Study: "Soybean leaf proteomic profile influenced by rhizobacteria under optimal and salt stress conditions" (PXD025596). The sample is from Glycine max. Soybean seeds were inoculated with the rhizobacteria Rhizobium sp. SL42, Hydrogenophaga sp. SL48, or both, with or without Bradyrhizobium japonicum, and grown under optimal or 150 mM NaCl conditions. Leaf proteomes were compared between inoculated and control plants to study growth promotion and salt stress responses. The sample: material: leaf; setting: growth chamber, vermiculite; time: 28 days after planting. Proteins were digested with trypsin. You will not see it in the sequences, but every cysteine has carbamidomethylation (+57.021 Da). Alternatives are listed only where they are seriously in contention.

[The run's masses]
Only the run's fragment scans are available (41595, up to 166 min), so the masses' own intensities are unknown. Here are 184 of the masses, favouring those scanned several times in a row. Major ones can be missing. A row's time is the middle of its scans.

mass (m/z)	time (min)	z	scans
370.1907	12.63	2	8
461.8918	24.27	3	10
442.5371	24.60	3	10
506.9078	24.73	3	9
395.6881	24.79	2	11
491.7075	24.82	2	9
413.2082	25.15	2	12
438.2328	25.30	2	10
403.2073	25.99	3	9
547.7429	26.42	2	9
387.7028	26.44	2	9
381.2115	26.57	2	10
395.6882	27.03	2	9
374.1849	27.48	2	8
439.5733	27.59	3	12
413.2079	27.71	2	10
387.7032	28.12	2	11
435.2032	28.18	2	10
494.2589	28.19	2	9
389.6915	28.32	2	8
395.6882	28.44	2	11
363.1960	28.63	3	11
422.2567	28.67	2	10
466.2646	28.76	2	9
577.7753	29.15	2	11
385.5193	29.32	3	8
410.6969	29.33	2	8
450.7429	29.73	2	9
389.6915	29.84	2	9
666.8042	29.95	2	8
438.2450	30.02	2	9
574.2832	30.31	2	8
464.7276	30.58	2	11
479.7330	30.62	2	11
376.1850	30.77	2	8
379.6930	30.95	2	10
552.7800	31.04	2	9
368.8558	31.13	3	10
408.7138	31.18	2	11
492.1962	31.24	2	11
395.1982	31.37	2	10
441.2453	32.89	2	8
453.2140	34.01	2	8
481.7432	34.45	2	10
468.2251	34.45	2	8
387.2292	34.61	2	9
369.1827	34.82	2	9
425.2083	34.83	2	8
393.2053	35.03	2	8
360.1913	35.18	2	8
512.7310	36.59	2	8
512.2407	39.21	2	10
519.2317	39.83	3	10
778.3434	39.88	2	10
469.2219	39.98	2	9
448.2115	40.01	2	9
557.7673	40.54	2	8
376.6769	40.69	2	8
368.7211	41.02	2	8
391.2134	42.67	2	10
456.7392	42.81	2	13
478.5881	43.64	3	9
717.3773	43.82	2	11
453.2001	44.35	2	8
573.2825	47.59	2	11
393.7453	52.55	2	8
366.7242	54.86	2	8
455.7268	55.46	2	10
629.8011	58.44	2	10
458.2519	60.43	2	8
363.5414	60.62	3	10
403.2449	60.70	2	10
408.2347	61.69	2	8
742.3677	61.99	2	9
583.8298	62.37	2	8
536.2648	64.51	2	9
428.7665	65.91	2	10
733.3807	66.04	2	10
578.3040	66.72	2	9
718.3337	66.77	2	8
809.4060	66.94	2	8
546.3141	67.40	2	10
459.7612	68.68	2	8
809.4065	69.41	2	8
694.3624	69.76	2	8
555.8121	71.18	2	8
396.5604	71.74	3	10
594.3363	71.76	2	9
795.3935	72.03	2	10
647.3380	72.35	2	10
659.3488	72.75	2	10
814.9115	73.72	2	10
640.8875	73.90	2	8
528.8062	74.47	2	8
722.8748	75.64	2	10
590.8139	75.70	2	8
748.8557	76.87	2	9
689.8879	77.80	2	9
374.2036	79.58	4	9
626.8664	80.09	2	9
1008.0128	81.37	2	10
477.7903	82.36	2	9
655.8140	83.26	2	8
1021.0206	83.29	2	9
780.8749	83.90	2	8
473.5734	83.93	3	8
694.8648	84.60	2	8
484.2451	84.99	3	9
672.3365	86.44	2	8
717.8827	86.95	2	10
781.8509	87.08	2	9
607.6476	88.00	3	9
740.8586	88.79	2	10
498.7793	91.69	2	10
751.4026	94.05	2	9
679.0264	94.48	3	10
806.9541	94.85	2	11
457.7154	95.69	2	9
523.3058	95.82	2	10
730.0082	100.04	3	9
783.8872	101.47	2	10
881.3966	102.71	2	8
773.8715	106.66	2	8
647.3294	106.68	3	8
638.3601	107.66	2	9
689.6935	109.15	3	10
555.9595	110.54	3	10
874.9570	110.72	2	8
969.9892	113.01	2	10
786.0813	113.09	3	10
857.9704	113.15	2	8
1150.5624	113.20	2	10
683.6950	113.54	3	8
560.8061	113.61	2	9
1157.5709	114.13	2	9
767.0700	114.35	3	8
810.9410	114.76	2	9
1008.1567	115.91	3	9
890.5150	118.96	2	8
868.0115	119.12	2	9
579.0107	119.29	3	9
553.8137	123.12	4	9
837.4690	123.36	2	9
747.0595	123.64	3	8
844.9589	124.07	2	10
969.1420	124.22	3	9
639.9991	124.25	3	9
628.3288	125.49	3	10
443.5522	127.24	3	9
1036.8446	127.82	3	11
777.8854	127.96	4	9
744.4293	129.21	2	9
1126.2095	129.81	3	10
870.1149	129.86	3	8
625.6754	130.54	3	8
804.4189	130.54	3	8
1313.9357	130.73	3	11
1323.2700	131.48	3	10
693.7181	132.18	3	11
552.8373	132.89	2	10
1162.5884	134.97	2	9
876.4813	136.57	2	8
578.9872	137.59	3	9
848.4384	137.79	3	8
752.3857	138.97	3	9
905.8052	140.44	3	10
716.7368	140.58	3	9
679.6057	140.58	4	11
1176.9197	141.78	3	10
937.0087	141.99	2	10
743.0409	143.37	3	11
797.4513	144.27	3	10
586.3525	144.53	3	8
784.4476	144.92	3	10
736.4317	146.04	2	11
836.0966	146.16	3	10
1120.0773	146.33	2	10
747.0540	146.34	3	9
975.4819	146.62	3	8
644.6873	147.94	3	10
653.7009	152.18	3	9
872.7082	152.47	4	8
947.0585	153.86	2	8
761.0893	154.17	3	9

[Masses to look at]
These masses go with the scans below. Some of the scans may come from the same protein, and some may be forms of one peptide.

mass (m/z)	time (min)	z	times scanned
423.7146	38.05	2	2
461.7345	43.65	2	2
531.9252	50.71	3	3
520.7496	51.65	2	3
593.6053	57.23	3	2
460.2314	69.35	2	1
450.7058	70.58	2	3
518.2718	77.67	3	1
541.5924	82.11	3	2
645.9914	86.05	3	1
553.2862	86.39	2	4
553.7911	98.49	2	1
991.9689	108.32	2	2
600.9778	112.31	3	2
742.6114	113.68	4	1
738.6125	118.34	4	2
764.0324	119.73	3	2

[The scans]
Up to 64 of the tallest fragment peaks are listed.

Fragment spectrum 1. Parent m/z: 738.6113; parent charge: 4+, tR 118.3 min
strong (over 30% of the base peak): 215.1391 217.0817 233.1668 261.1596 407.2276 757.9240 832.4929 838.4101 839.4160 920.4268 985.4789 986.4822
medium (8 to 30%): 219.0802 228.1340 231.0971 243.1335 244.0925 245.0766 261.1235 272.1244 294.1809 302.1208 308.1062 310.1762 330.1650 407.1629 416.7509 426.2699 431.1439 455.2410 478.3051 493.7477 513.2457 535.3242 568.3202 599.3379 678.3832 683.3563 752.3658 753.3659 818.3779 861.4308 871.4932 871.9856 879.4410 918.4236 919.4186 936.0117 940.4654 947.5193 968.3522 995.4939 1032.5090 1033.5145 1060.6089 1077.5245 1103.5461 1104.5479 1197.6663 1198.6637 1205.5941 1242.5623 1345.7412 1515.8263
Ions assigned: 407.2276 -> y3, 832.4929 -> y7, 757.9240 -> y13(2+), 302.1208 -> b3-18, 947.5193 -> y8, 1060.6089 -> y9, 599.3379 -> y10(2+), 310.1762 -> y2, 1198.6637 -> y10 M+1, 535.3242 -> y4, 936.0117 -> y16(2+), 1197.6663 -> y10, 426.2699 -> internal-PSLK, 407.1629 -> b4, 416.7509 -> y7(2+), 455.2410 -> internal-GIFH, 968.3522 -> b9, 513.2457 -> internal-FHID, 871.4932 -> y15(2+)
Likeliest peptide: STMSSTEEDLENIGIFHIDPSLKPYK (highly likely)
From: 1,4-alpha-glucan-branching enzyme 1, chloroplastic/amyloplastic (LOC100792499, K7KHN1)

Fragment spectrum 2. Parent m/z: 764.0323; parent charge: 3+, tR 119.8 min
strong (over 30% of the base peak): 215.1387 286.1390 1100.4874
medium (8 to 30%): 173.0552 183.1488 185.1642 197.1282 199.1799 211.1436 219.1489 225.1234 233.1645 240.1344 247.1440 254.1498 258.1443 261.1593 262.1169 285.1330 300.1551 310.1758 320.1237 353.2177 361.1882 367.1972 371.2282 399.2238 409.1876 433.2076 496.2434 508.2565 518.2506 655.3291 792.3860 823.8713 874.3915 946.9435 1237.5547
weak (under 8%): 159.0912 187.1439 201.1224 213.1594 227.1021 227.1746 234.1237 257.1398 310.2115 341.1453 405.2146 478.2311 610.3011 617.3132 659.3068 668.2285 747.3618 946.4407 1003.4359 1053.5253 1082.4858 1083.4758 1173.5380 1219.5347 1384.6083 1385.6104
Ions assigned: 1100.4874 -> y9, 286.1390 -> b3, 219.1489 -> internal-FV-28, 247.1440 -> internal-FV, 367.1972 -> y3, 258.1443 -> a3, 1237.5547 -> y10, 262.1169 -> internal-FN, 371.2282 -> a4, 199.1799 -> internal-LI-28, 496.2434 -> y4, 409.1876 -> internal-FNF, 361.1882 -> internal-VFN, 399.2238 -> b4, 261.1593 -> internal-IF, 233.1645 -> internal-IF-28, 173.0552 -> b2, 285.1330 -> internal-FH, 508.2565 -> internal-FVFN, 874.3915 -> y7, 310.1758 -> y2, 1003.4359 -> y8, 659.3068 -> y5, 946.4407 -> y15(2+), 1219.5347 -> y10-18, 1385.6104 -> y11 M+1, 1082.4858 -> y9-18, 1384.6083 -> y11, 478.2311 -> y4-18, 227.1021 -> internal-PE, 257.1398 -> internal-FH-28, 227.1746 -> internal-LI, 341.1453 -> internal-PEN, 234.1237 -> internal-FN-28
Likeliest peptide: GDLIFVFNFHPENTYEGYK (almost certain)
From: 1,4-alpha-glucan-branching enzyme 1, chloroplastic/amyloplastic (LOC100792499, K7KHN1)

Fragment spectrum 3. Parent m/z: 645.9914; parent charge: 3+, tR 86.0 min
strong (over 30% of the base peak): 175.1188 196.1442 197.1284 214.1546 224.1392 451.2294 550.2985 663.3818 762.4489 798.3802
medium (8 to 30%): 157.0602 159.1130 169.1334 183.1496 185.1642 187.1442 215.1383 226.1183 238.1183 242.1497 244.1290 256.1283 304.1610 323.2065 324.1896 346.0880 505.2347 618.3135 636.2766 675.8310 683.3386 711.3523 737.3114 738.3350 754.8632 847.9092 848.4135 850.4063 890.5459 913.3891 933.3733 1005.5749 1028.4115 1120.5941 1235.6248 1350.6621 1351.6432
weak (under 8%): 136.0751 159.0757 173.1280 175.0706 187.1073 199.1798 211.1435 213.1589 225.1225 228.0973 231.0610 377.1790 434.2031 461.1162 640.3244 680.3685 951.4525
Ions assigned: 663.3818 -> y5, 762.4489 -> y6, 550.2985 -> y4, 214.1546 -> a2, 798.3802 -> y14(2+), 175.1188 -> y1, 451.2294 -> y3, 224.1392 -> b2-18, 754.8632 -> y13(2+), 890.5459 -> y7, 848.4135 -> y15(2+) M+1, 323.2065 -> b3-18, 242.1497 -> b2, 1005.5749 -> y8, 1120.5941 -> y9, 1350.6621 -> y11, 711.3523 -> y12(2+), 675.8310 -> y11(2+), 226.1183 -> y3(2+), 1028.4115 -> b10-18, 847.9092 -> y15(2+), 244.1290 -> internal-DK, 618.3135 -> y10(2+), 304.1610 -> y2, 1235.6248 -> y10, 324.1896 -> b3-17, 159.1130 -> internal-VS-28, 157.0602 -> internal-SS-18, 185.1642 -> internal-IV-28, 683.3386 -> b7-18, 346.0880 -> internal-DDD, 913.3891 -> b9-18, 213.1589 -> internal-IV, 434.2031 -> y3-17, 187.1073 -> internal-VS, 175.0706 -> internal-SS, 159.0757 -> internal-SA, 461.1162 -> internal-DDDD, 231.0610 -> internal-DD, 225.1225 -> b2-17
Likeliest peptide: QIVSSADDDDKVIVFER (almost certain)
From: 1,4-alpha-glucan-branching enzyme 1, chloroplastic/amyloplastic (LOC100792499, K7KHN1)

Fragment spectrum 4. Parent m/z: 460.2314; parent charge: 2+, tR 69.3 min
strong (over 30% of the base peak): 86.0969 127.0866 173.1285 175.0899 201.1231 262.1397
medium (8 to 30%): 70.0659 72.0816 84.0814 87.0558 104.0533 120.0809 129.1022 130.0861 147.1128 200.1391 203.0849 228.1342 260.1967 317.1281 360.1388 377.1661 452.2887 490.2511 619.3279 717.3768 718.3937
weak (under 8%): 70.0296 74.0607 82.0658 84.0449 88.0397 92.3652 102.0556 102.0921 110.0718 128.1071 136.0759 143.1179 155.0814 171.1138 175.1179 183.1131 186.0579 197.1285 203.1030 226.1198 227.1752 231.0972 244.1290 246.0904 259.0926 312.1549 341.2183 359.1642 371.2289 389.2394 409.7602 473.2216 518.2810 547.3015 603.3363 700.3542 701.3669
Ions assigned: 86.0969 -> immonium L/I, 175.0899 -> a2, 262.1397 -> y2, 377.1661 -> y3, 129.1022 -> y1-18, 147.1128 -> y1, 84.0814 -> immonium K-17, 717.3768 -> y6, 490.2511 -> y4, 203.0849 -> b2, 87.0558 -> immonium N, 104.0533 -> immonium M, 130.0861 -> y1-17, 360.1388 -> y3-17, 317.1281 -> b3, 603.3363 -> y5, 700.3542 -> y6-17, 341.2183 -> internal-NLL, 244.1290 -> y2-18, 473.2216 -> y4-17, 88.0397 -> immonium D
Likeliest peptide: AMNLLDDK (almost certain)
From: 1,4-alpha-glucan-branching enzyme 1, chloroplastic/amyloplastic (LOC100792499, K7KHN1)
Probable second peptide in the scan: SLVTEELK, 2+, precursor 459.76. Ions: 201.1231 -> b2, 260.1967 -> y2, 389.2394 -> y3, 518.2810 -> y4, 619.3279 -> y5, 718.3937 -> y6

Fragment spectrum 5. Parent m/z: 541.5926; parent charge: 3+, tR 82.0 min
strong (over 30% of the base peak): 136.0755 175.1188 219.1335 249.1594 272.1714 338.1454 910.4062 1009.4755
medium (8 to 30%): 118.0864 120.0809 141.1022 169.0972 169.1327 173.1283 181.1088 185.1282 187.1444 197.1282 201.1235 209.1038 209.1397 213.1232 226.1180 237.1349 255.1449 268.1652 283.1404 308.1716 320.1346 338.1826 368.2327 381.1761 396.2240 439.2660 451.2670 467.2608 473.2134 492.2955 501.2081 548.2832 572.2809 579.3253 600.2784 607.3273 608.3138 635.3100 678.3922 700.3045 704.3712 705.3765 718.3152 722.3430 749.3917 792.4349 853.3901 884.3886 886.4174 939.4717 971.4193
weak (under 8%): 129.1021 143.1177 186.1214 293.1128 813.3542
Ions assigned: 910.4062 -> y8, 136.0755 -> immonium Y, 272.1714 -> y2, 338.1454 -> internal-EAH, 1009.4755 -> y9, 249.1594 -> a2, 175.1188 -> y1, 120.0809 -> immonium F, 501.2081 -> internal-YEAH, 320.1346 -> internal-EAH-18, 722.3430 -> y6, 209.1038 -> internal-AH, 255.1449 -> y2-17, 209.1397 -> internal-HV-28, 237.1349 -> internal-HV, 548.2832 -> y4, 635.3100 -> y5, 181.1088 -> internal-AH-28, 600.2784 -> y11-18(2+), 853.3901 -> y7, 308.1716 -> internal-AHV, 293.1128 -> internal-YE
Likeliest peptide: IYEAHVGMSSFEPR (almost certain)
From: 1,4-alpha-glucan-branching enzyme 1, chloroplastic/amyloplastic (LOC100792499, K7KHN1)
Probable second peptide in the scan: APVAGAPQGLTV, 2+, precursor 540.81. Ions: 118.0864 -> y1, 169.0972 -> b2, 219.1335 -> y2, 268.1652 -> b3, 396.2240 -> b5, 467.2608 -> b6, 749.3917 -> b9

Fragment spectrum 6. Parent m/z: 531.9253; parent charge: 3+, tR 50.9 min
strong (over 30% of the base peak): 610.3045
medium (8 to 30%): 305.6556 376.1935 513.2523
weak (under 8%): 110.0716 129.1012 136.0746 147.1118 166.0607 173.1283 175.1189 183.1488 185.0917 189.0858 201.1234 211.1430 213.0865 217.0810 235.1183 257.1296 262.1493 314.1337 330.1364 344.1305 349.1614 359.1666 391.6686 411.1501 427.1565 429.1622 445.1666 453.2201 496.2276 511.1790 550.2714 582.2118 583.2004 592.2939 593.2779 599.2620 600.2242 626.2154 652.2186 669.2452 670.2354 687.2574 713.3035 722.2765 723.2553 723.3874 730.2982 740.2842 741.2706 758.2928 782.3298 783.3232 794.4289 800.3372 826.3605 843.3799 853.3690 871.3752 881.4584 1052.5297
Ions assigned: 610.3045 -> y5, 513.2523 -> y4, 376.1935 -> y3, 305.6556 -> y5(2+), 213.0865 -> internal-PD, 723.3874 -> y6, 235.1183 -> internal-PH, 429.1622 -> internal-PDTD, 593.2779 -> y5-17, 314.1337 -> internal-PDT, 600.2242 -> internal-PDTDGN, 794.4289 -> y7, 782.3298 -> b8-18, 257.1296 -> y4(2+), 881.4584 -> y8, 175.1189 -> y1, 185.0917 -> internal-PD-28, 713.3035 -> b7, 110.0716 -> immonium H, 800.3372 -> b8, 183.1488 -> a2, 871.3752 -> b9, 262.1493 -> y2, 853.3690 -> b9-18, 217.0810 -> internal-DT, 359.1666 -> y3-17, 1052.5297 -> y10, 211.1430 -> b2, 349.1614 -> internal-PHN, 592.2939 -> y5-18, 783.3232 -> b8-17, 189.0858 -> internal-DT-28, 843.3799 -> a9, 496.2276 -> y4-17, 599.2620 -> b6
Likeliest peptide: IPDTDGNSAIPHNSR (almost certain)
From: 1,4-alpha-glucan-branching enzyme 1, chloroplastic/amyloplastic (LOC100792499, K7KHN1)

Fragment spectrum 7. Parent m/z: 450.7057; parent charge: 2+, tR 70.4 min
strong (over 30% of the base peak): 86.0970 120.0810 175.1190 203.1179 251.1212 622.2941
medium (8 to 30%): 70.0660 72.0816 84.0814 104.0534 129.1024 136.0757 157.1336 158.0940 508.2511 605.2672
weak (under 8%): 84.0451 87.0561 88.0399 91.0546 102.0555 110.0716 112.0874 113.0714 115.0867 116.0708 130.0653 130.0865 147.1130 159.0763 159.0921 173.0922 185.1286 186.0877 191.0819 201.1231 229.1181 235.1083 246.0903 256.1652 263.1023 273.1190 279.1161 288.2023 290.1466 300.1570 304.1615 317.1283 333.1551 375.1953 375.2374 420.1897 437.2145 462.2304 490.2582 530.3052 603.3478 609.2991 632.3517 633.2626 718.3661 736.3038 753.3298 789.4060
Ions assigned: 120.0810 -> immonium F, 622.2941 -> y5, 175.1190 -> y1, 251.1212 -> a2, 508.2511 -> y4, 104.0534 -> immonium M, 158.0940 -> y1-17, 605.2672 -> y5-17, 753.3298 -> y6, 437.2145 -> y3, 186.0877 -> internal-NA, 87.0561 -> immonium N, 273.1190 -> y2-17, 279.1161 -> b2, 420.1897 -> y3-17, 88.0399 -> immonium D, 290.1466 -> y2, 333.1551 -> internal-NAF, 112.0874 -> immonium R-17, 263.1023 -> internal-FD, 235.1083 -> internal-FD-28, 317.1283 -> internal-MNA, 736.3038 -> y6-17, 246.0903 -> internal-MN
Likeliest peptide: FMNAFDR (almost certain)
From: 1,4-alpha-glucan-branching enzyme 1, chloroplastic/amyloplastic (LOC100792499, K7KHN1)

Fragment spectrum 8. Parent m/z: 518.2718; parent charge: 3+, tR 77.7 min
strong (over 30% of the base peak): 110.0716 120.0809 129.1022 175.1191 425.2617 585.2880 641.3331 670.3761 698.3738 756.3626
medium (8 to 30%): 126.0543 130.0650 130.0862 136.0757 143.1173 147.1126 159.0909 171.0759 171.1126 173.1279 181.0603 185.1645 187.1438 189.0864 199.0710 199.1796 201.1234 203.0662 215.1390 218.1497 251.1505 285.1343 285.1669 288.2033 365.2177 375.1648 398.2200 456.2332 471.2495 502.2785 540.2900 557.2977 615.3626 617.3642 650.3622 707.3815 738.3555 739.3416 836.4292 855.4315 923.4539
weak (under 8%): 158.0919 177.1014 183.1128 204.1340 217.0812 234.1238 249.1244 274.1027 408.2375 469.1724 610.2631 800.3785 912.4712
Ions assigned: 585.2880 -> b4, 756.3626 -> y6, 425.2617 -> y3, 175.1191 -> y1, 110.0716 -> immonium H, 698.3738 -> b5, 670.3761 -> a5, 641.3331 -> y5, 285.1669 -> b2, 855.4315 -> y7, 288.2033 -> y2, 199.0710 -> internal-DT-18, 540.2900 -> y4, 189.0864 -> internal-DT-28, 471.2495 -> b3, 159.0909 -> immonium W, 739.3416 -> y6-17, 738.3555 -> y6-18, 251.1505 -> internal-HL, 557.2977 -> a4, 912.4712 -> b7, 158.0919 -> y1-17, 408.2375 -> y3-17, 217.0812 -> internal-DT
Likeliest peptide: RQWNLVDTDHLR (almost certain)
From: 1,4-alpha-glucan-branching enzyme 1, chloroplastic/amyloplastic (LOC100792499, K7KHN1)

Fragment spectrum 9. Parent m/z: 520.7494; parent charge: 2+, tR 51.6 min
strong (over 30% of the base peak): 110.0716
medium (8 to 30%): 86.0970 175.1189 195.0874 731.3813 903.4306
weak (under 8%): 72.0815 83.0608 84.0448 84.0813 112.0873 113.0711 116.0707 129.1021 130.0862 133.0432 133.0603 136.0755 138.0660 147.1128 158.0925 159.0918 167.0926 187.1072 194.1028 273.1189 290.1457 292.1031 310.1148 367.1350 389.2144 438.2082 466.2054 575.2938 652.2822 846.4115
Ions assigned: 110.0716 -> immonium H, 175.1189 -> y1, 903.4306 -> y8, 195.0874 -> b2, 731.3813 -> y6, 846.4115 -> y7, 167.0926 -> a2, 72.0815 -> immonium V, 575.2938 -> y4, 159.0918 -> immonium W, 292.1031 -> b3-18, 290.1457 -> y2, 310.1148 -> b3, 273.1189 -> y2-17, 466.2054 -> b5, 438.2082 -> a5, 652.2822 -> b6, 112.0873 -> immonium R-17, 158.0925 -> y1-17, 389.2144 -> y3, 367.1350 -> b4
Likeliest peptide: HGDGVWVDR (almost certain)
From: 1,4-alpha-glucan-branching enzyme 1, chloroplastic/amyloplastic (LOC100792499, K7KHN1)

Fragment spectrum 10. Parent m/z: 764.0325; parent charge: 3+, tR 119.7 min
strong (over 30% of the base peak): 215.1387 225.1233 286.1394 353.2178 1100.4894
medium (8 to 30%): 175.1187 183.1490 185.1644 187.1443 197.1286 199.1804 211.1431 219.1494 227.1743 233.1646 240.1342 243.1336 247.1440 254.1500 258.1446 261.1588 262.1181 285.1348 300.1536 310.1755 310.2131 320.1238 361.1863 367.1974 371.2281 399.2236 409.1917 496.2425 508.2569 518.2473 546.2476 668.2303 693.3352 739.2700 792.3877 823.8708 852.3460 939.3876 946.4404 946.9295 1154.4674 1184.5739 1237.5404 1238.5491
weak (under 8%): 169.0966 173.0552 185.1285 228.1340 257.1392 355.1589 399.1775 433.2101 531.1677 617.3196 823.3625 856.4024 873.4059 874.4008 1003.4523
Same precursor as scan 2 and at about the same time. The peaks in common include scan 2's y2, y3, y4, y7, y8, y9, y10 and y15(2+).
Ions assigned: 1100.4894 -> y9, 286.1394 -> b3, 367.1974 -> y3, 258.1446 -> a3, 371.2281 -> a4, 399.2236 -> b4, 496.2425 -> y4, 1238.5491 -> y10 M+1, 946.4404 -> y15(2+), 1237.5404 -> y10, 310.1755 -> y2, 546.2476 -> internal-FNFH, 823.8708 -> y13(2+) M+1, 508.2569 -> internal-FVFN, 361.1863 -> internal-VFN, 399.1775 -> internal-NFH, 823.3625 -> y13(2+), 1003.4523 -> y8, 874.4008 -> y7, 173.0552 -> b2
Likeliest peptide: GDLIFVFNFHPENTYEGYK (almost certain)
From: 1,4-alpha-glucan-branching enzyme 1, chloroplastic/amyloplastic (LOC100792499, K7KHN1)

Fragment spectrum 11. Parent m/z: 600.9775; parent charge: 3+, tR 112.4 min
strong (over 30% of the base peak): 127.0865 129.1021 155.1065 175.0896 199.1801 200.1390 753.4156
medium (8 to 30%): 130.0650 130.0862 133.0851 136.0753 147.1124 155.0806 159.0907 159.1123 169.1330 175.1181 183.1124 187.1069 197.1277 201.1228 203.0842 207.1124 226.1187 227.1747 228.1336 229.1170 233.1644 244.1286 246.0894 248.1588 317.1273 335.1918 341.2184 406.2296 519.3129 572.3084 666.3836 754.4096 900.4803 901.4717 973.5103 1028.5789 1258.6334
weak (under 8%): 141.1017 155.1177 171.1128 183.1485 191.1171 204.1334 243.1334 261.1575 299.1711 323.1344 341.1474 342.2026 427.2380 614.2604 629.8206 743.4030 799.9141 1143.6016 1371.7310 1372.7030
Compared with scan 4, the neutral mass is about 881.46 Da heavier. Shared peaks include that scan's b2, b3 and y1. Moved by the same mass: scan 4's y2 to 1143.6016 (y10 here), y3 to 1258.6334 (y11 here), y4 to 1371.7310 (y12 here).
Ions assigned: 175.0896 -> a2, 129.1021 -> y1-18, 753.4156 -> y7, 900.4803 -> y8, 203.0842 -> b2, 147.1124 -> y1, 335.1918 -> y3, 406.2296 -> y4, 317.1273 -> b3, 519.3129 -> y5, 248.1588 -> y2, 130.0862 -> y1-17, 666.3836 -> y6, 1258.6334 -> y11, 341.2184 -> internal-NLL, 572.3084 -> y10(2+), 1028.5789 -> y9, 1371.7310 -> y12, 629.8206 -> y11(2+), 1143.6016 -> y10, 799.9141 -> y14(2+), 342.2026 -> internal-LLD
Likeliest peptide: AMNLLDDKFSFLASTK (almost certain)
From: 1,4-alpha-glucan-branching enzyme 1, chloroplastic/amyloplastic (LOC100792499, K7KHN1)

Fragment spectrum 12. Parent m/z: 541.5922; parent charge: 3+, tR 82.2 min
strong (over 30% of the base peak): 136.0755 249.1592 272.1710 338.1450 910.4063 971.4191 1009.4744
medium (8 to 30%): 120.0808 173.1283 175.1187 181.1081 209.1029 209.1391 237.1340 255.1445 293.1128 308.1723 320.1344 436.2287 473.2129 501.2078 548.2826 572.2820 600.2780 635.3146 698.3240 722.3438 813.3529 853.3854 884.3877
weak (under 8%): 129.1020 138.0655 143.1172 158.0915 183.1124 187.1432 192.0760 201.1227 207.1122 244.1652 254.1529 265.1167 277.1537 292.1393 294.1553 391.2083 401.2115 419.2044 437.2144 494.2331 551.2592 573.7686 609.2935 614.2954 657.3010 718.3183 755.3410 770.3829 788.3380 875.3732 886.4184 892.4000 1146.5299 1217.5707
The same precursor as scan 5 and at about the same time. The peaks in common include scan 5's y1, y2, y4, y5, y6, y7, y8 and y9.
Ions assigned: 910.4063 -> y8, 272.1710 -> y2, 136.0755 -> immonium Y, 1009.4744 -> y9, 249.1592 -> a2, 338.1450 -> internal-EAH, 722.3438 -> y6, 501.2078 -> internal-YEAH, 209.1029 -> internal-AH, 255.1445 -> y2-17, 175.1187 -> y1, 209.1391 -> internal-HV-28, 320.1344 -> internal-EAH-18, 120.0808 -> immonium F, 237.1340 -> internal-HV, 635.3146 -> y5, 548.2826 -> y4, 600.2780 -> y11-18(2+), 293.1128 -> internal-YE, 853.3854 -> y7, 181.1081 -> internal-AH-28, 308.1723 -> internal-AHV, 437.2144 -> internal-EAHV, 277.1537 -> b2, 573.7686 -> y10(2+), 265.1167 -> internal-YE-28, 401.2115 -> y3, 1146.5299 -> y10, 1217.5707 -> y11, 614.2954 -> b5, 770.3829 -> b7, 158.0915 -> y1-17, 892.4000 -> y8-18, 755.3410 -> y13(2+), 294.1553 -> internal-HVG, 609.2935 -> y11(2+)
Likeliest peptide: IYEAHVGMSSFEPR (almost certain)
From: 1,4-alpha-glucan-branching enzyme 1, chloroplastic/amyloplastic (LOC100792499, K7KHN1)

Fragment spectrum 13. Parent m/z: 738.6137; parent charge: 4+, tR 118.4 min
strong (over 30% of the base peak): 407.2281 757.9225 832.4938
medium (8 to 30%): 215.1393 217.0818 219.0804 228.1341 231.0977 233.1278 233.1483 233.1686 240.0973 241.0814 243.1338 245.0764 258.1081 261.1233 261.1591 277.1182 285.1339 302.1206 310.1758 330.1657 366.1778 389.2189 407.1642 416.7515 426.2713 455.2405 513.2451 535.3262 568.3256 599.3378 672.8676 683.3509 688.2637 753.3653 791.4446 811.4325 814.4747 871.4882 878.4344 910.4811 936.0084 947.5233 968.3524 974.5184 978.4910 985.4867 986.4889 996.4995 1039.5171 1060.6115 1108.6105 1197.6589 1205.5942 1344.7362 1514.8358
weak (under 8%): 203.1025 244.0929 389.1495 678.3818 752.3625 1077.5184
The same precursor as scan 1 and at about the same time. Shared peaks include that scan's y7(2+), y8, y9, y10, y10(2+), y13(2+), y15(2+) and y16(2+).
Ions assigned: 407.2281 -> y3, 832.4938 -> y7, 757.9225 -> y13(2+), 215.1393 -> internal-LE-28, 947.5233 -> y8, 217.0818 -> internal-ED-28, 1060.6115 -> y9, 302.1206 -> b3-18, 231.0977 -> internal-TE, 1197.6589 -> y10, 245.0764 -> internal-ED, 310.1758 -> y2, 871.4882 -> y15(2+), 233.1278 -> internal-PY-28, 599.3378 -> y10(2+), 1344.7362 -> y11, 513.2451 -> internal-FHID, 261.1233 -> internal-PY, 535.3262 -> y4, 936.0084 -> y16(2+), 219.0804 -> internal-MS, 416.7515 -> y7(2+), 814.4747 -> y14(2+), 243.1338 -> internal-LE, 672.8676 -> y11(2+), 455.2405 -> internal-GIFH, 228.1341 -> internal-NI, 1514.8358 -> y13, 285.1339 -> internal-FH, 407.1642 -> b4, 389.2189 -> y3-18, 261.1591 -> internal-IF, 968.3524 -> b9, 426.2713 -> internal-PSLK, 366.1778 -> internal-HID, 244.0929 -> internal-EN, 203.1025 -> internal-TE-28, 389.1495 -> b4-18
Likeliest peptide: STMSSTEEDLENIGIFHIDPSLKPYK (almost certain)
From: 1,4-alpha-glucan-branching enzyme 1, chloroplastic/amyloplastic (LOC100792499, K7KHN1)

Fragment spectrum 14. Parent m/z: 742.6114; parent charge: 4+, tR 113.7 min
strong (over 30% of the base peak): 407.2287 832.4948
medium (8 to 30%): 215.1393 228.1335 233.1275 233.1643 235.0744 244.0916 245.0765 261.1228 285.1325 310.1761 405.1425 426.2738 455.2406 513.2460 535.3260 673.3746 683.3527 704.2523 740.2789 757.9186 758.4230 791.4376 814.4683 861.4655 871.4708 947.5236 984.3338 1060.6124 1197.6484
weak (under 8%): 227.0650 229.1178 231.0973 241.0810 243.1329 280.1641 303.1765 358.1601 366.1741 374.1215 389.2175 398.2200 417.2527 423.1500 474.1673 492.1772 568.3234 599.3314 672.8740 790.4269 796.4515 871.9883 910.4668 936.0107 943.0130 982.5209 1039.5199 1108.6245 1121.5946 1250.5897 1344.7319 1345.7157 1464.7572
Against scan 13, the neutral mass is about 15.99 Da heavier. The peaks in common include that scan's y10, y10(2+), y11, y11(2+), y13(2+), y14(2+), y15(2+) and y16(2+). Shifted by that mass: scan 13's b4 to 423.1500, b9 to 984.3338.
Ions assigned: 407.2287 -> y3, 832.4948 -> y7, 984.3338 -> b9, 758.4230 -> y13(2+) M+1, 757.9186 -> y13(2+), 947.5236 -> y8, 535.3260 -> y4, 814.4683 -> y14(2+), 228.1335 -> internal-NI, 455.2406 -> internal-GIFH, 1197.6484 -> y10, 233.1275 -> internal-PY-28, 1060.6124 -> y9, 261.1228 -> internal-PY, 215.1393 -> internal-LE-28, 285.1325 -> internal-FH, 310.1761 -> y2, 513.2460 -> internal-FHID, 245.0765 -> internal-ED, 871.4708 -> y15(2+), 426.2738 -> internal-PSLK, 235.0744 -> internal-M[Oxidation]S, 405.1425 -> b4-18, 673.3746 -> y11(2+) M+1, 244.0916 -> internal-EN, 740.2789 -> b7, 1344.7319 -> y11, 599.3314 -> y10(2+), 374.1215 -> internal-EED, 492.1772 -> b5-18, 672.8740 -> y11(2+), 243.1329 -> internal-LE, 389.2175 -> y3-18, 936.0107 -> y16(2+), 358.1601 -> internal-EDL, 231.0973 -> internal-TE, 398.2200 -> internal-IFH, 229.1178 -> internal-DL, 423.1500 -> b4, 227.0650 -> internal-ED-18
Likeliest peptide: STM[Oxidation]SSTEEDLENIGIFHIDPSLKPYK (almost certain)
From: 1,4-alpha-glucan-branching enzyme 1, chloroplastic/amyloplastic (LOC100792499, K7KHN1)

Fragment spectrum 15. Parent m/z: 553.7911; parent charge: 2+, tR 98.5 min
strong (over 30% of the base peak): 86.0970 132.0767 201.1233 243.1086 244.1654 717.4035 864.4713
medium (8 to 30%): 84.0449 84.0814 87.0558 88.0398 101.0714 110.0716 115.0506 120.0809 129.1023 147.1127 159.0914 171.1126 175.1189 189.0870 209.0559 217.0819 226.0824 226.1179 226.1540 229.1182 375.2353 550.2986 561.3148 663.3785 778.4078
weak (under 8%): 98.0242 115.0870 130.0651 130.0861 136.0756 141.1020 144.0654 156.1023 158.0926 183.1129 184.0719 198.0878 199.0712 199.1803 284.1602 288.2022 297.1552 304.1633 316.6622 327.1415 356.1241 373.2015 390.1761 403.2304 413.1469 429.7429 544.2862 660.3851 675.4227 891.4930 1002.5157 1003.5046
Ions assigned: 86.0970 -> immonium L/I, 201.1233 -> internal-SI, 864.4713 -> y7, 717.4035 -> y6, 243.1086 -> b2, 561.3148 -> y4, 175.1189 -> y1, 226.0824 -> b2-17, 87.0558 -> a1, 120.0809 -> immonium F, 375.2353 -> y3, 84.0449 -> immonium Q-17, 159.0914 -> immonium W, 101.0714 -> immonium Q, 660.3851 -> y5, 544.2862 -> y4-17, 390.1761 -> b3, 183.1129 -> internal-SI-18, 288.2022 -> y2, 158.0926 -> y1-17, 304.1633 -> internal-FGV
Likeliest peptide: NQFGVWSIR (almost certain)
From: 1,4-alpha-glucan-branching enzyme 1, chloroplastic/amyloplastic (LOC100792499, K7KHN1)

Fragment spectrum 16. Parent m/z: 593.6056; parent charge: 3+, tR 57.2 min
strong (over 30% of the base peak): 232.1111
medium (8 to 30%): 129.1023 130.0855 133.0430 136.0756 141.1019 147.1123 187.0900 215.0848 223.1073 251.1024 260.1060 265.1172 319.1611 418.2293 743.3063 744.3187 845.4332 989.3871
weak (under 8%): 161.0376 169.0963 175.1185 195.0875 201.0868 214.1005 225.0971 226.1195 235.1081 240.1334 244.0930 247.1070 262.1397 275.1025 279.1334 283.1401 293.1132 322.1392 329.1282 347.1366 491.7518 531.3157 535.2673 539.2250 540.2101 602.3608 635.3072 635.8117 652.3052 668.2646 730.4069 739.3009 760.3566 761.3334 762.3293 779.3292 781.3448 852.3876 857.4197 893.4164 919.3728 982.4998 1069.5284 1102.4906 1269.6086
Ions assigned: 232.1111 -> a2, 319.1611 -> y3, 223.1073 -> internal-SY-28, 136.0756 -> immonium Y, 418.2293 -> y4, 129.1023 -> y1-18, 133.0430 -> a1, 251.1024 -> internal-SY, 147.1123 -> y1, 260.1060 -> b2, 845.4332 -> y8, 130.0855 -> y1-17, 760.3566 -> y14(2+), 1069.5284 -> y10, 262.1397 -> y2, 347.1366 -> b3, 531.3157 -> y5, 982.4998 -> y9, 535.2673 -> y10(2+), 635.8117 -> y12(2+) M+1, 322.1392 -> internal-SYA, 329.1282 -> b3-18, 635.3072 -> y12(2+), 730.4069 -> y7, 491.7518 -> y9(2+), 1269.6086 -> y12, 225.0971 -> internal-SH, 235.1081 -> internal-YA, 244.0930 -> internal-DQ, 201.0868 -> internal-AE
Likeliest peptide: CVSYAESHDQAIVGDK (almost certain)
From: 1,4-alpha-glucan-branching enzyme 1, chloroplastic/amyloplastic (LOC100792499, K7KHN1)

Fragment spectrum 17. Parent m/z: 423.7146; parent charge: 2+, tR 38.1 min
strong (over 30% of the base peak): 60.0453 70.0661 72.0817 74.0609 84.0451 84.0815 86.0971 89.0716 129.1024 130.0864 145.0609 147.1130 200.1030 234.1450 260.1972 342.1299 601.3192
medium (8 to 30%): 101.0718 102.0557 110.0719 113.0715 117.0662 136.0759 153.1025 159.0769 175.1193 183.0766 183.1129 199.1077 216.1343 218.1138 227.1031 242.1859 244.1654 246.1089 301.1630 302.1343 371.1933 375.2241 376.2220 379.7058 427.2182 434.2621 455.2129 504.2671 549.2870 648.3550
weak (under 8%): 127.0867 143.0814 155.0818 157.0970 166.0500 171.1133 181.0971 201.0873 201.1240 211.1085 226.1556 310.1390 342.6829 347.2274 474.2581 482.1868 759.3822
Ions assigned: 129.1024 -> y1-18, 74.0609 -> immonium T, 86.0971 -> immonium L/I, 342.1299 -> internal-PED, 147.1130 -> y1, 260.1972 -> y2, 601.3192 -> y5, 84.0451 -> immonium E-18, 84.0815 -> immonium K-17, 70.0661 -> immonium P, 145.0609 -> b2, 130.0864 -> y1-17, 60.0453 -> a1, 301.1630 -> y5(2+), 375.2241 -> y3, 246.1089 -> b3, 117.0662 -> a2, 371.1933 -> y7-18(2+), 504.2671 -> y4, 218.1138 -> a3, 455.2129 -> internal-PEDL, 242.1859 -> y2-18, 102.0557 -> immonium E, 342.6829 -> y6-18(2+), 759.3822 -> y7
Likeliest peptide: SGTPEDLK (almost certain)
From: 1,4-alpha-glucan-branching enzyme 1, chloroplastic/amyloplastic (LOC100792499, K7KHN1)

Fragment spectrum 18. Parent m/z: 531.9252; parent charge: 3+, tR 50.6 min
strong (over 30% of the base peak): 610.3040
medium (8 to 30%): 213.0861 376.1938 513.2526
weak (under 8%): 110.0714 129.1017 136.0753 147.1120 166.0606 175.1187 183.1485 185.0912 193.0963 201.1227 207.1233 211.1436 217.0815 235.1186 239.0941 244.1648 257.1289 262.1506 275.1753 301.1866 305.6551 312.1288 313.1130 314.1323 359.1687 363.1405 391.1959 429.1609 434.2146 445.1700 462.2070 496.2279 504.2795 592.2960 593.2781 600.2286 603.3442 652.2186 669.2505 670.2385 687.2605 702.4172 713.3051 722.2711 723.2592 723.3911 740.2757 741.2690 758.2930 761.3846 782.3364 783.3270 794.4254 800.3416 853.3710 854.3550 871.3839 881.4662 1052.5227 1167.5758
Same precursor as scan 6 and at about the same time. Recurring here: that scan's y3, y4, y4(2+), y5, y5(2+), y6, y7 and y10.
Ions assigned: 610.3040 -> y5, 513.2526 -> y4, 213.0861 -> internal-PD, 376.1938 -> y3, 235.1186 -> internal-PH, 723.3911 -> y6, 175.1187 -> y1, 305.6551 -> y5(2+), 429.1609 -> internal-PDTD, 185.0912 -> internal-PD-28, 593.2781 -> y5-17, 110.0714 -> immonium H, 314.1323 -> internal-PDT, 794.4254 -> y7, 871.3839 -> b9, 713.3051 -> b7, 600.2286 -> internal-PDTDGN, 262.1506 -> y2, 183.1485 -> a2, 782.3364 -> b8-18, 257.1289 -> y4(2+), 854.3550 -> b9-17, 853.3710 -> b9-18, 217.0815 -> internal-DT, 1052.5227 -> y10, 359.1687 -> y3-17, 800.3416 -> b8, 211.1436 -> b2, 207.1233 -> internal-PH-28, 496.2279 -> y4-17, 592.2960 -> y5-18
Likeliest peptide: IPDTDGNSAIPHNSR (almost certain)
From: 1,4-alpha-glucan-branching enzyme 1, chloroplastic/amyloplastic (LOC100792499, K7KHN1)

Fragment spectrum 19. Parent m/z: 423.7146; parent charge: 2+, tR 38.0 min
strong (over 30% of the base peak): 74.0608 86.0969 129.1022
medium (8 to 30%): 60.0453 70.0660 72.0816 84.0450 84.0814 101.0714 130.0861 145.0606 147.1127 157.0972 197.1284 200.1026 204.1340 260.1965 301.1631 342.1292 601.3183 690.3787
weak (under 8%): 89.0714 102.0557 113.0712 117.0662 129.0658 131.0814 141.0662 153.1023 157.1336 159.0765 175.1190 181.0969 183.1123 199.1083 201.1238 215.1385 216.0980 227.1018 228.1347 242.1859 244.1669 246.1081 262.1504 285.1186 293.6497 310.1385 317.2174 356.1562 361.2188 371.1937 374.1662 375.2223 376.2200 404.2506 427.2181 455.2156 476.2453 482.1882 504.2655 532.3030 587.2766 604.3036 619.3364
The same precursor as scan 17 and at about the same time. Recurring here: that scan's b2, b3, y1, y2, y3, y4, y5 and y5(2+).
Ions assigned: 129.1022 -> y1-18, 86.0969 -> immonium L/I, 74.0608 -> immonium T, 260.1965 -> y2, 342.1292 -> internal-PED, 84.0450 -> immonium E-18, 601.3183 -> y5, 147.1127 -> y1, 70.0660 -> immonium P, 60.0453 -> a1, 301.1631 -> y5(2+), 84.0814 -> immonium K-17, 145.0606 -> b2, 130.0861 -> y1-17, 117.0662 -> a2, 246.1081 -> b3, 375.2223 -> y3, 455.2156 -> internal-PEDL, 504.2655 -> y4, 242.1859 -> y2-18, 102.0557 -> immonium E, 371.1937 -> y7-18(2+)
Likeliest peptide: SGTPEDLK (almost certain)
From: 1,4-alpha-glucan-branching enzyme 1, chloroplastic/amyloplastic (LOC100792499, K7KHN1)
Probable second peptide in the scan: GVASQSIGK, 2+, precursor 423.74. Ions: 157.0972 -> b2, 204.1340 -> y2, 228.1347 -> b3, 317.2174 -> y3, 404.2506 -> y4, 619.3364 -> y6, 690.3787 -> y7

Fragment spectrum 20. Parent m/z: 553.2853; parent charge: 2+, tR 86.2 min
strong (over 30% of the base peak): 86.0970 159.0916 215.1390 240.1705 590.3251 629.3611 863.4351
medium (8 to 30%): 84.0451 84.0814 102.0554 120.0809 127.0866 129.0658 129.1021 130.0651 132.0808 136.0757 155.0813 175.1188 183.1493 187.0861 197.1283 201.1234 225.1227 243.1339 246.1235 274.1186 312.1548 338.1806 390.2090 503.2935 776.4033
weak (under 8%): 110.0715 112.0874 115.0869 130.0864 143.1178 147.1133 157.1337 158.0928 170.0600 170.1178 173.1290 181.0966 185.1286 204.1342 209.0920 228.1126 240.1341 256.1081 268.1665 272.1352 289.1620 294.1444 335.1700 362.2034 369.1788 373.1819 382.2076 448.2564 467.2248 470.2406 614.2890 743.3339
Ions assigned: 215.1390 -> a2, 86.0970 -> immonium L/I, 590.3251 -> y5, 159.0916 -> immonium W, 863.4351 -> y7, 175.1188 -> y1, 246.1235 -> internal-SW-28, 776.4033 -> y6, 503.2935 -> y4, 390.2090 -> y3, 102.0554 -> a1, 84.0451 -> immonium E-18, 274.1186 -> internal-SW, 312.1548 -> b3-18, 243.1339 -> b2, 225.1227 -> b2-18, 201.1234 -> internal-IS, 272.1352 -> y2-17, 173.1290 -> internal-IS-28, 256.1081 -> internal-SW-18, 158.0928 -> y1-17, 373.1819 -> y3-17, 289.1620 -> y2, 112.0874 -> immonium R-17
Likeliest peptide: EISWSLTNR (almost certain)
From: 1,4-alpha-glucan-branching enzyme 1, chloroplastic/amyloplastic (LOC100792499, K7KHN1)

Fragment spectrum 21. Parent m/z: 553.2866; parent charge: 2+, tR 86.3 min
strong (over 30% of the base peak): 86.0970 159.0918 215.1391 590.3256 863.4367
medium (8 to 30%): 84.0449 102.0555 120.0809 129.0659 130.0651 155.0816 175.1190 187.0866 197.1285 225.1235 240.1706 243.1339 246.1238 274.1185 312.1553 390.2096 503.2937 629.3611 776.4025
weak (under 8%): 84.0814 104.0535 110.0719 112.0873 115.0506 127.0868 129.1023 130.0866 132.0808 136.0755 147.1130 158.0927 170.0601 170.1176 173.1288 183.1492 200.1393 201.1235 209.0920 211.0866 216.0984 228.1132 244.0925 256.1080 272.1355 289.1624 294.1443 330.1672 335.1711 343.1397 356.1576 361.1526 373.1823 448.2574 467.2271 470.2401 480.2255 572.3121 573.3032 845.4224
The same precursor as scan 20 and at about the same time. The peaks in common include scan 20's b2, y1, y2, y3, y4, y5, y6 and y7.
Ions assigned: 215.1391 -> a2, 590.3256 -> y5, 863.4367 -> y7, 86.0970 -> immonium L/I, 159.0918 -> immonium W, 246.1238 -> internal-SW-28, 390.2096 -> y3, 776.4025 -> y6, 503.2937 -> y4, 175.1190 -> y1, 274.1185 -> internal-SW, 312.1553 -> b3-18, 243.1339 -> b2, 225.1235 -> b2-18, 102.0555 -> a1, 84.0449 -> immonium E-18, 272.1355 -> y2-17, 201.1235 -> internal-IS, 289.1624 -> y2, 256.1080 -> internal-SW-18, 845.4224 -> y7-18, 373.1823 -> y3-17, 573.3032 -> y5-17, 158.0927 -> y1-17, 361.1526 -> internal-SWS, 330.1672 -> b3, 343.1397 -> internal-SWS-18, 173.1288 -> internal-IS-28, 572.3121 -> y5-18, 112.0873 -> immonium R-17, 216.0984 -> internal-TN
Likeliest peptide: EISWSLTNR (almost certain)
From: 1,4-alpha-glucan-branching enzyme 1, chloroplastic/amyloplastic (LOC100792499, K7KHN1)

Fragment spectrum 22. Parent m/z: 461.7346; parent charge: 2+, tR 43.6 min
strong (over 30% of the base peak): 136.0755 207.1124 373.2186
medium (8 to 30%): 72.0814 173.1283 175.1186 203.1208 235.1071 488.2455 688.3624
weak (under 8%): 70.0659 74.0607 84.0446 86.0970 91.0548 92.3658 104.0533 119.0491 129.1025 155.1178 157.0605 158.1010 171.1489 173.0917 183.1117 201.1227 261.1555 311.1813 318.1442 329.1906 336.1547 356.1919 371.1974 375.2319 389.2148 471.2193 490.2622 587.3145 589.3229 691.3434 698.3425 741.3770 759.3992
Ions assigned: 136.0755 -> immonium Y, 373.2186 -> y3, 207.1124 -> a2, 235.1071 -> b2, 688.3624 -> y6, 488.2455 -> y4, 173.1283 -> internal-TV-28, 175.1186 -> y1, 72.0814 -> immonium V, 759.3992 -> y7, 587.3145 -> y5, 356.1919 -> y3-17, 74.0607 -> immonium T, 318.1442 -> b3-18, 70.0659 -> immonium P, 183.1117 -> internal-TV-18, 201.1227 -> internal-TV, 471.2193 -> y4-17, 336.1547 -> b3, 173.0917 -> internal-AT, 371.1974 -> y7-18(2+)
Likeliest peptide: YATVDPTR (almost certain)
From: 1,4-alpha-glucan-branching enzyme 1, chloroplastic/amyloplastic (LOC100792499, K7KHN1)

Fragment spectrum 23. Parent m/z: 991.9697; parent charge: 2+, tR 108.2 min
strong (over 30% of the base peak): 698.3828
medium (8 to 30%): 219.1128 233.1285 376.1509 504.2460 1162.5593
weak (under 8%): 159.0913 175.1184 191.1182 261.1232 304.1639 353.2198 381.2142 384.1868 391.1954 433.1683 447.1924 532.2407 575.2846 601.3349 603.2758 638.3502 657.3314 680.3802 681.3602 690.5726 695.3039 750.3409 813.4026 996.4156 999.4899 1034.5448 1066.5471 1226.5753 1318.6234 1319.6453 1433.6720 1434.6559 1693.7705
Ions assigned: 698.3828 -> y6, 376.1509 -> internal-PYD, 1162.5593 -> y9, 219.1128 -> b2, 233.1285 -> internal-PY-28, 1318.6234 -> y11, 532.2407 -> internal-PYDGV, 433.1683 -> internal-PYDG, 191.1182 -> a2, 175.1184 -> y1, 261.1232 -> internal-PY, 1433.6720 -> y12, 681.3602 -> y6-17, 999.4899 -> y8, 601.3349 -> y5, 695.3039 -> internal-PYDGVY, 813.4026 -> y7, 391.1954 -> y3, 1693.7705 -> y14, 680.3802 -> y6-18, 159.0913 -> immonium W, 304.1639 -> y2
Likeliest peptide: FAAPYDGVYWDPPLSER (almost certain)
From: 1,4-alpha-glucan-branching enzyme 1, chloroplastic/amyloplastic (LOC100792499, K7KHN1)

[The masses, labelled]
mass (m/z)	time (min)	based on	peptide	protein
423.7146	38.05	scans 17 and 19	SGTPEDLK	1,4-alpha-glucan-branching enzyme 1, chloroplastic/amyloplastic (K7KHN1)
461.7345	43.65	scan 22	YATVDPTR	1,4-alpha-glucan-branching enzyme 1, chloroplastic/amyloplastic (K7KHN1)
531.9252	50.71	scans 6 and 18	IPDTDGNSAIPHNSR	1,4-alpha-glucan-branching enzyme 1, chloroplastic/amyloplastic (K7KHN1)
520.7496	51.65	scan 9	HGDGVWVDR	1,4-alpha-glucan-branching enzyme 1, chloroplastic/amyloplastic (K7KHN1)
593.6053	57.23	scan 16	CVSYAESHDQAIVGDK	1,4-alpha-glucan-branching enzyme 1, chloroplastic/amyloplastic (K7KHN1)
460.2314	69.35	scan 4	AMNLLDDK	1,4-alpha-glucan-branching enzyme 1, chloroplastic/amyloplastic (K7KHN1)
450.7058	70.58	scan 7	FMNAFDR	1,4-alpha-glucan-branching enzyme 1, chloroplastic/amyloplastic (K7KHN1)
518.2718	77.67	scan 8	RQWNLVDTDHLR	1,4-alpha-glucan-branching enzyme 1, chloroplastic/amyloplastic (K7KHN1)
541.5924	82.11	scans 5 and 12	IYEAHVGMSSFEPR	1,4-alpha-glucan-branching enzyme 1, chloroplastic/amyloplastic (K7KHN1)
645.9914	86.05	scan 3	QIVSSADDDDKVIVFER	1,4-alpha-glucan-branching enzyme 1, chloroplastic/amyloplastic (K7KHN1)
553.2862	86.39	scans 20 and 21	EISWSLTNR	1,4-alpha-glucan-branching enzyme 1, chloroplastic/amyloplastic (K7KHN1)
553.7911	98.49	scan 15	NQFGVWSIR	1,4-alpha-glucan-branching enzyme 1, chloroplastic/amyloplastic (K7KHN1)
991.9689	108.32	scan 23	FAAPYDGVYWDPPLSER	1,4-alpha-glucan-branching enzyme 1, chloroplastic/amyloplastic (K7KHN1)
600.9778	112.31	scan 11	AMNLLDDKFSFLASTK	1,4-alpha-glucan-branching enzyme 1, chloroplastic/amyloplastic (K7KHN1)
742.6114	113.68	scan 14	STM[Oxidation]SSTEEDLENIGIFHIDPSLKPYK	1,4-alpha-glucan-branching enzyme 1, chloroplastic/amyloplastic (K7KHN1)
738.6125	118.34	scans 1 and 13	STMSSTEEDLENIGIFHIDPSLKPYK	1,4-alpha-glucan-branching enzyme 1, chloroplastic/amyloplastic (K7KHN1)
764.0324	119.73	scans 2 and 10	GDLIFVFNFHPENTYEGYK	1,4-alpha-glucan-branching enzyme 1, chloroplastic/amyloplastic (K7KHN1)

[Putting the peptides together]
- Scans 1, 2, 3, 4, 5, 6, 7, 8, 9, 10, 11, 12, 13, 14, 15, 16, 17, 18, 19, 20, 21, 22 and 23: 16 peptides of 1,4-alpha-glucan-branching enzyme 1, chloroplastic/amyloplastic (LOC100792499, K7KHN1). These scans cover residues 77-102, 176-199, 206-214, 221-245, 261-274, 325-332, 524-532, 538-553, 630-641 and 644-702 of its 898 residues.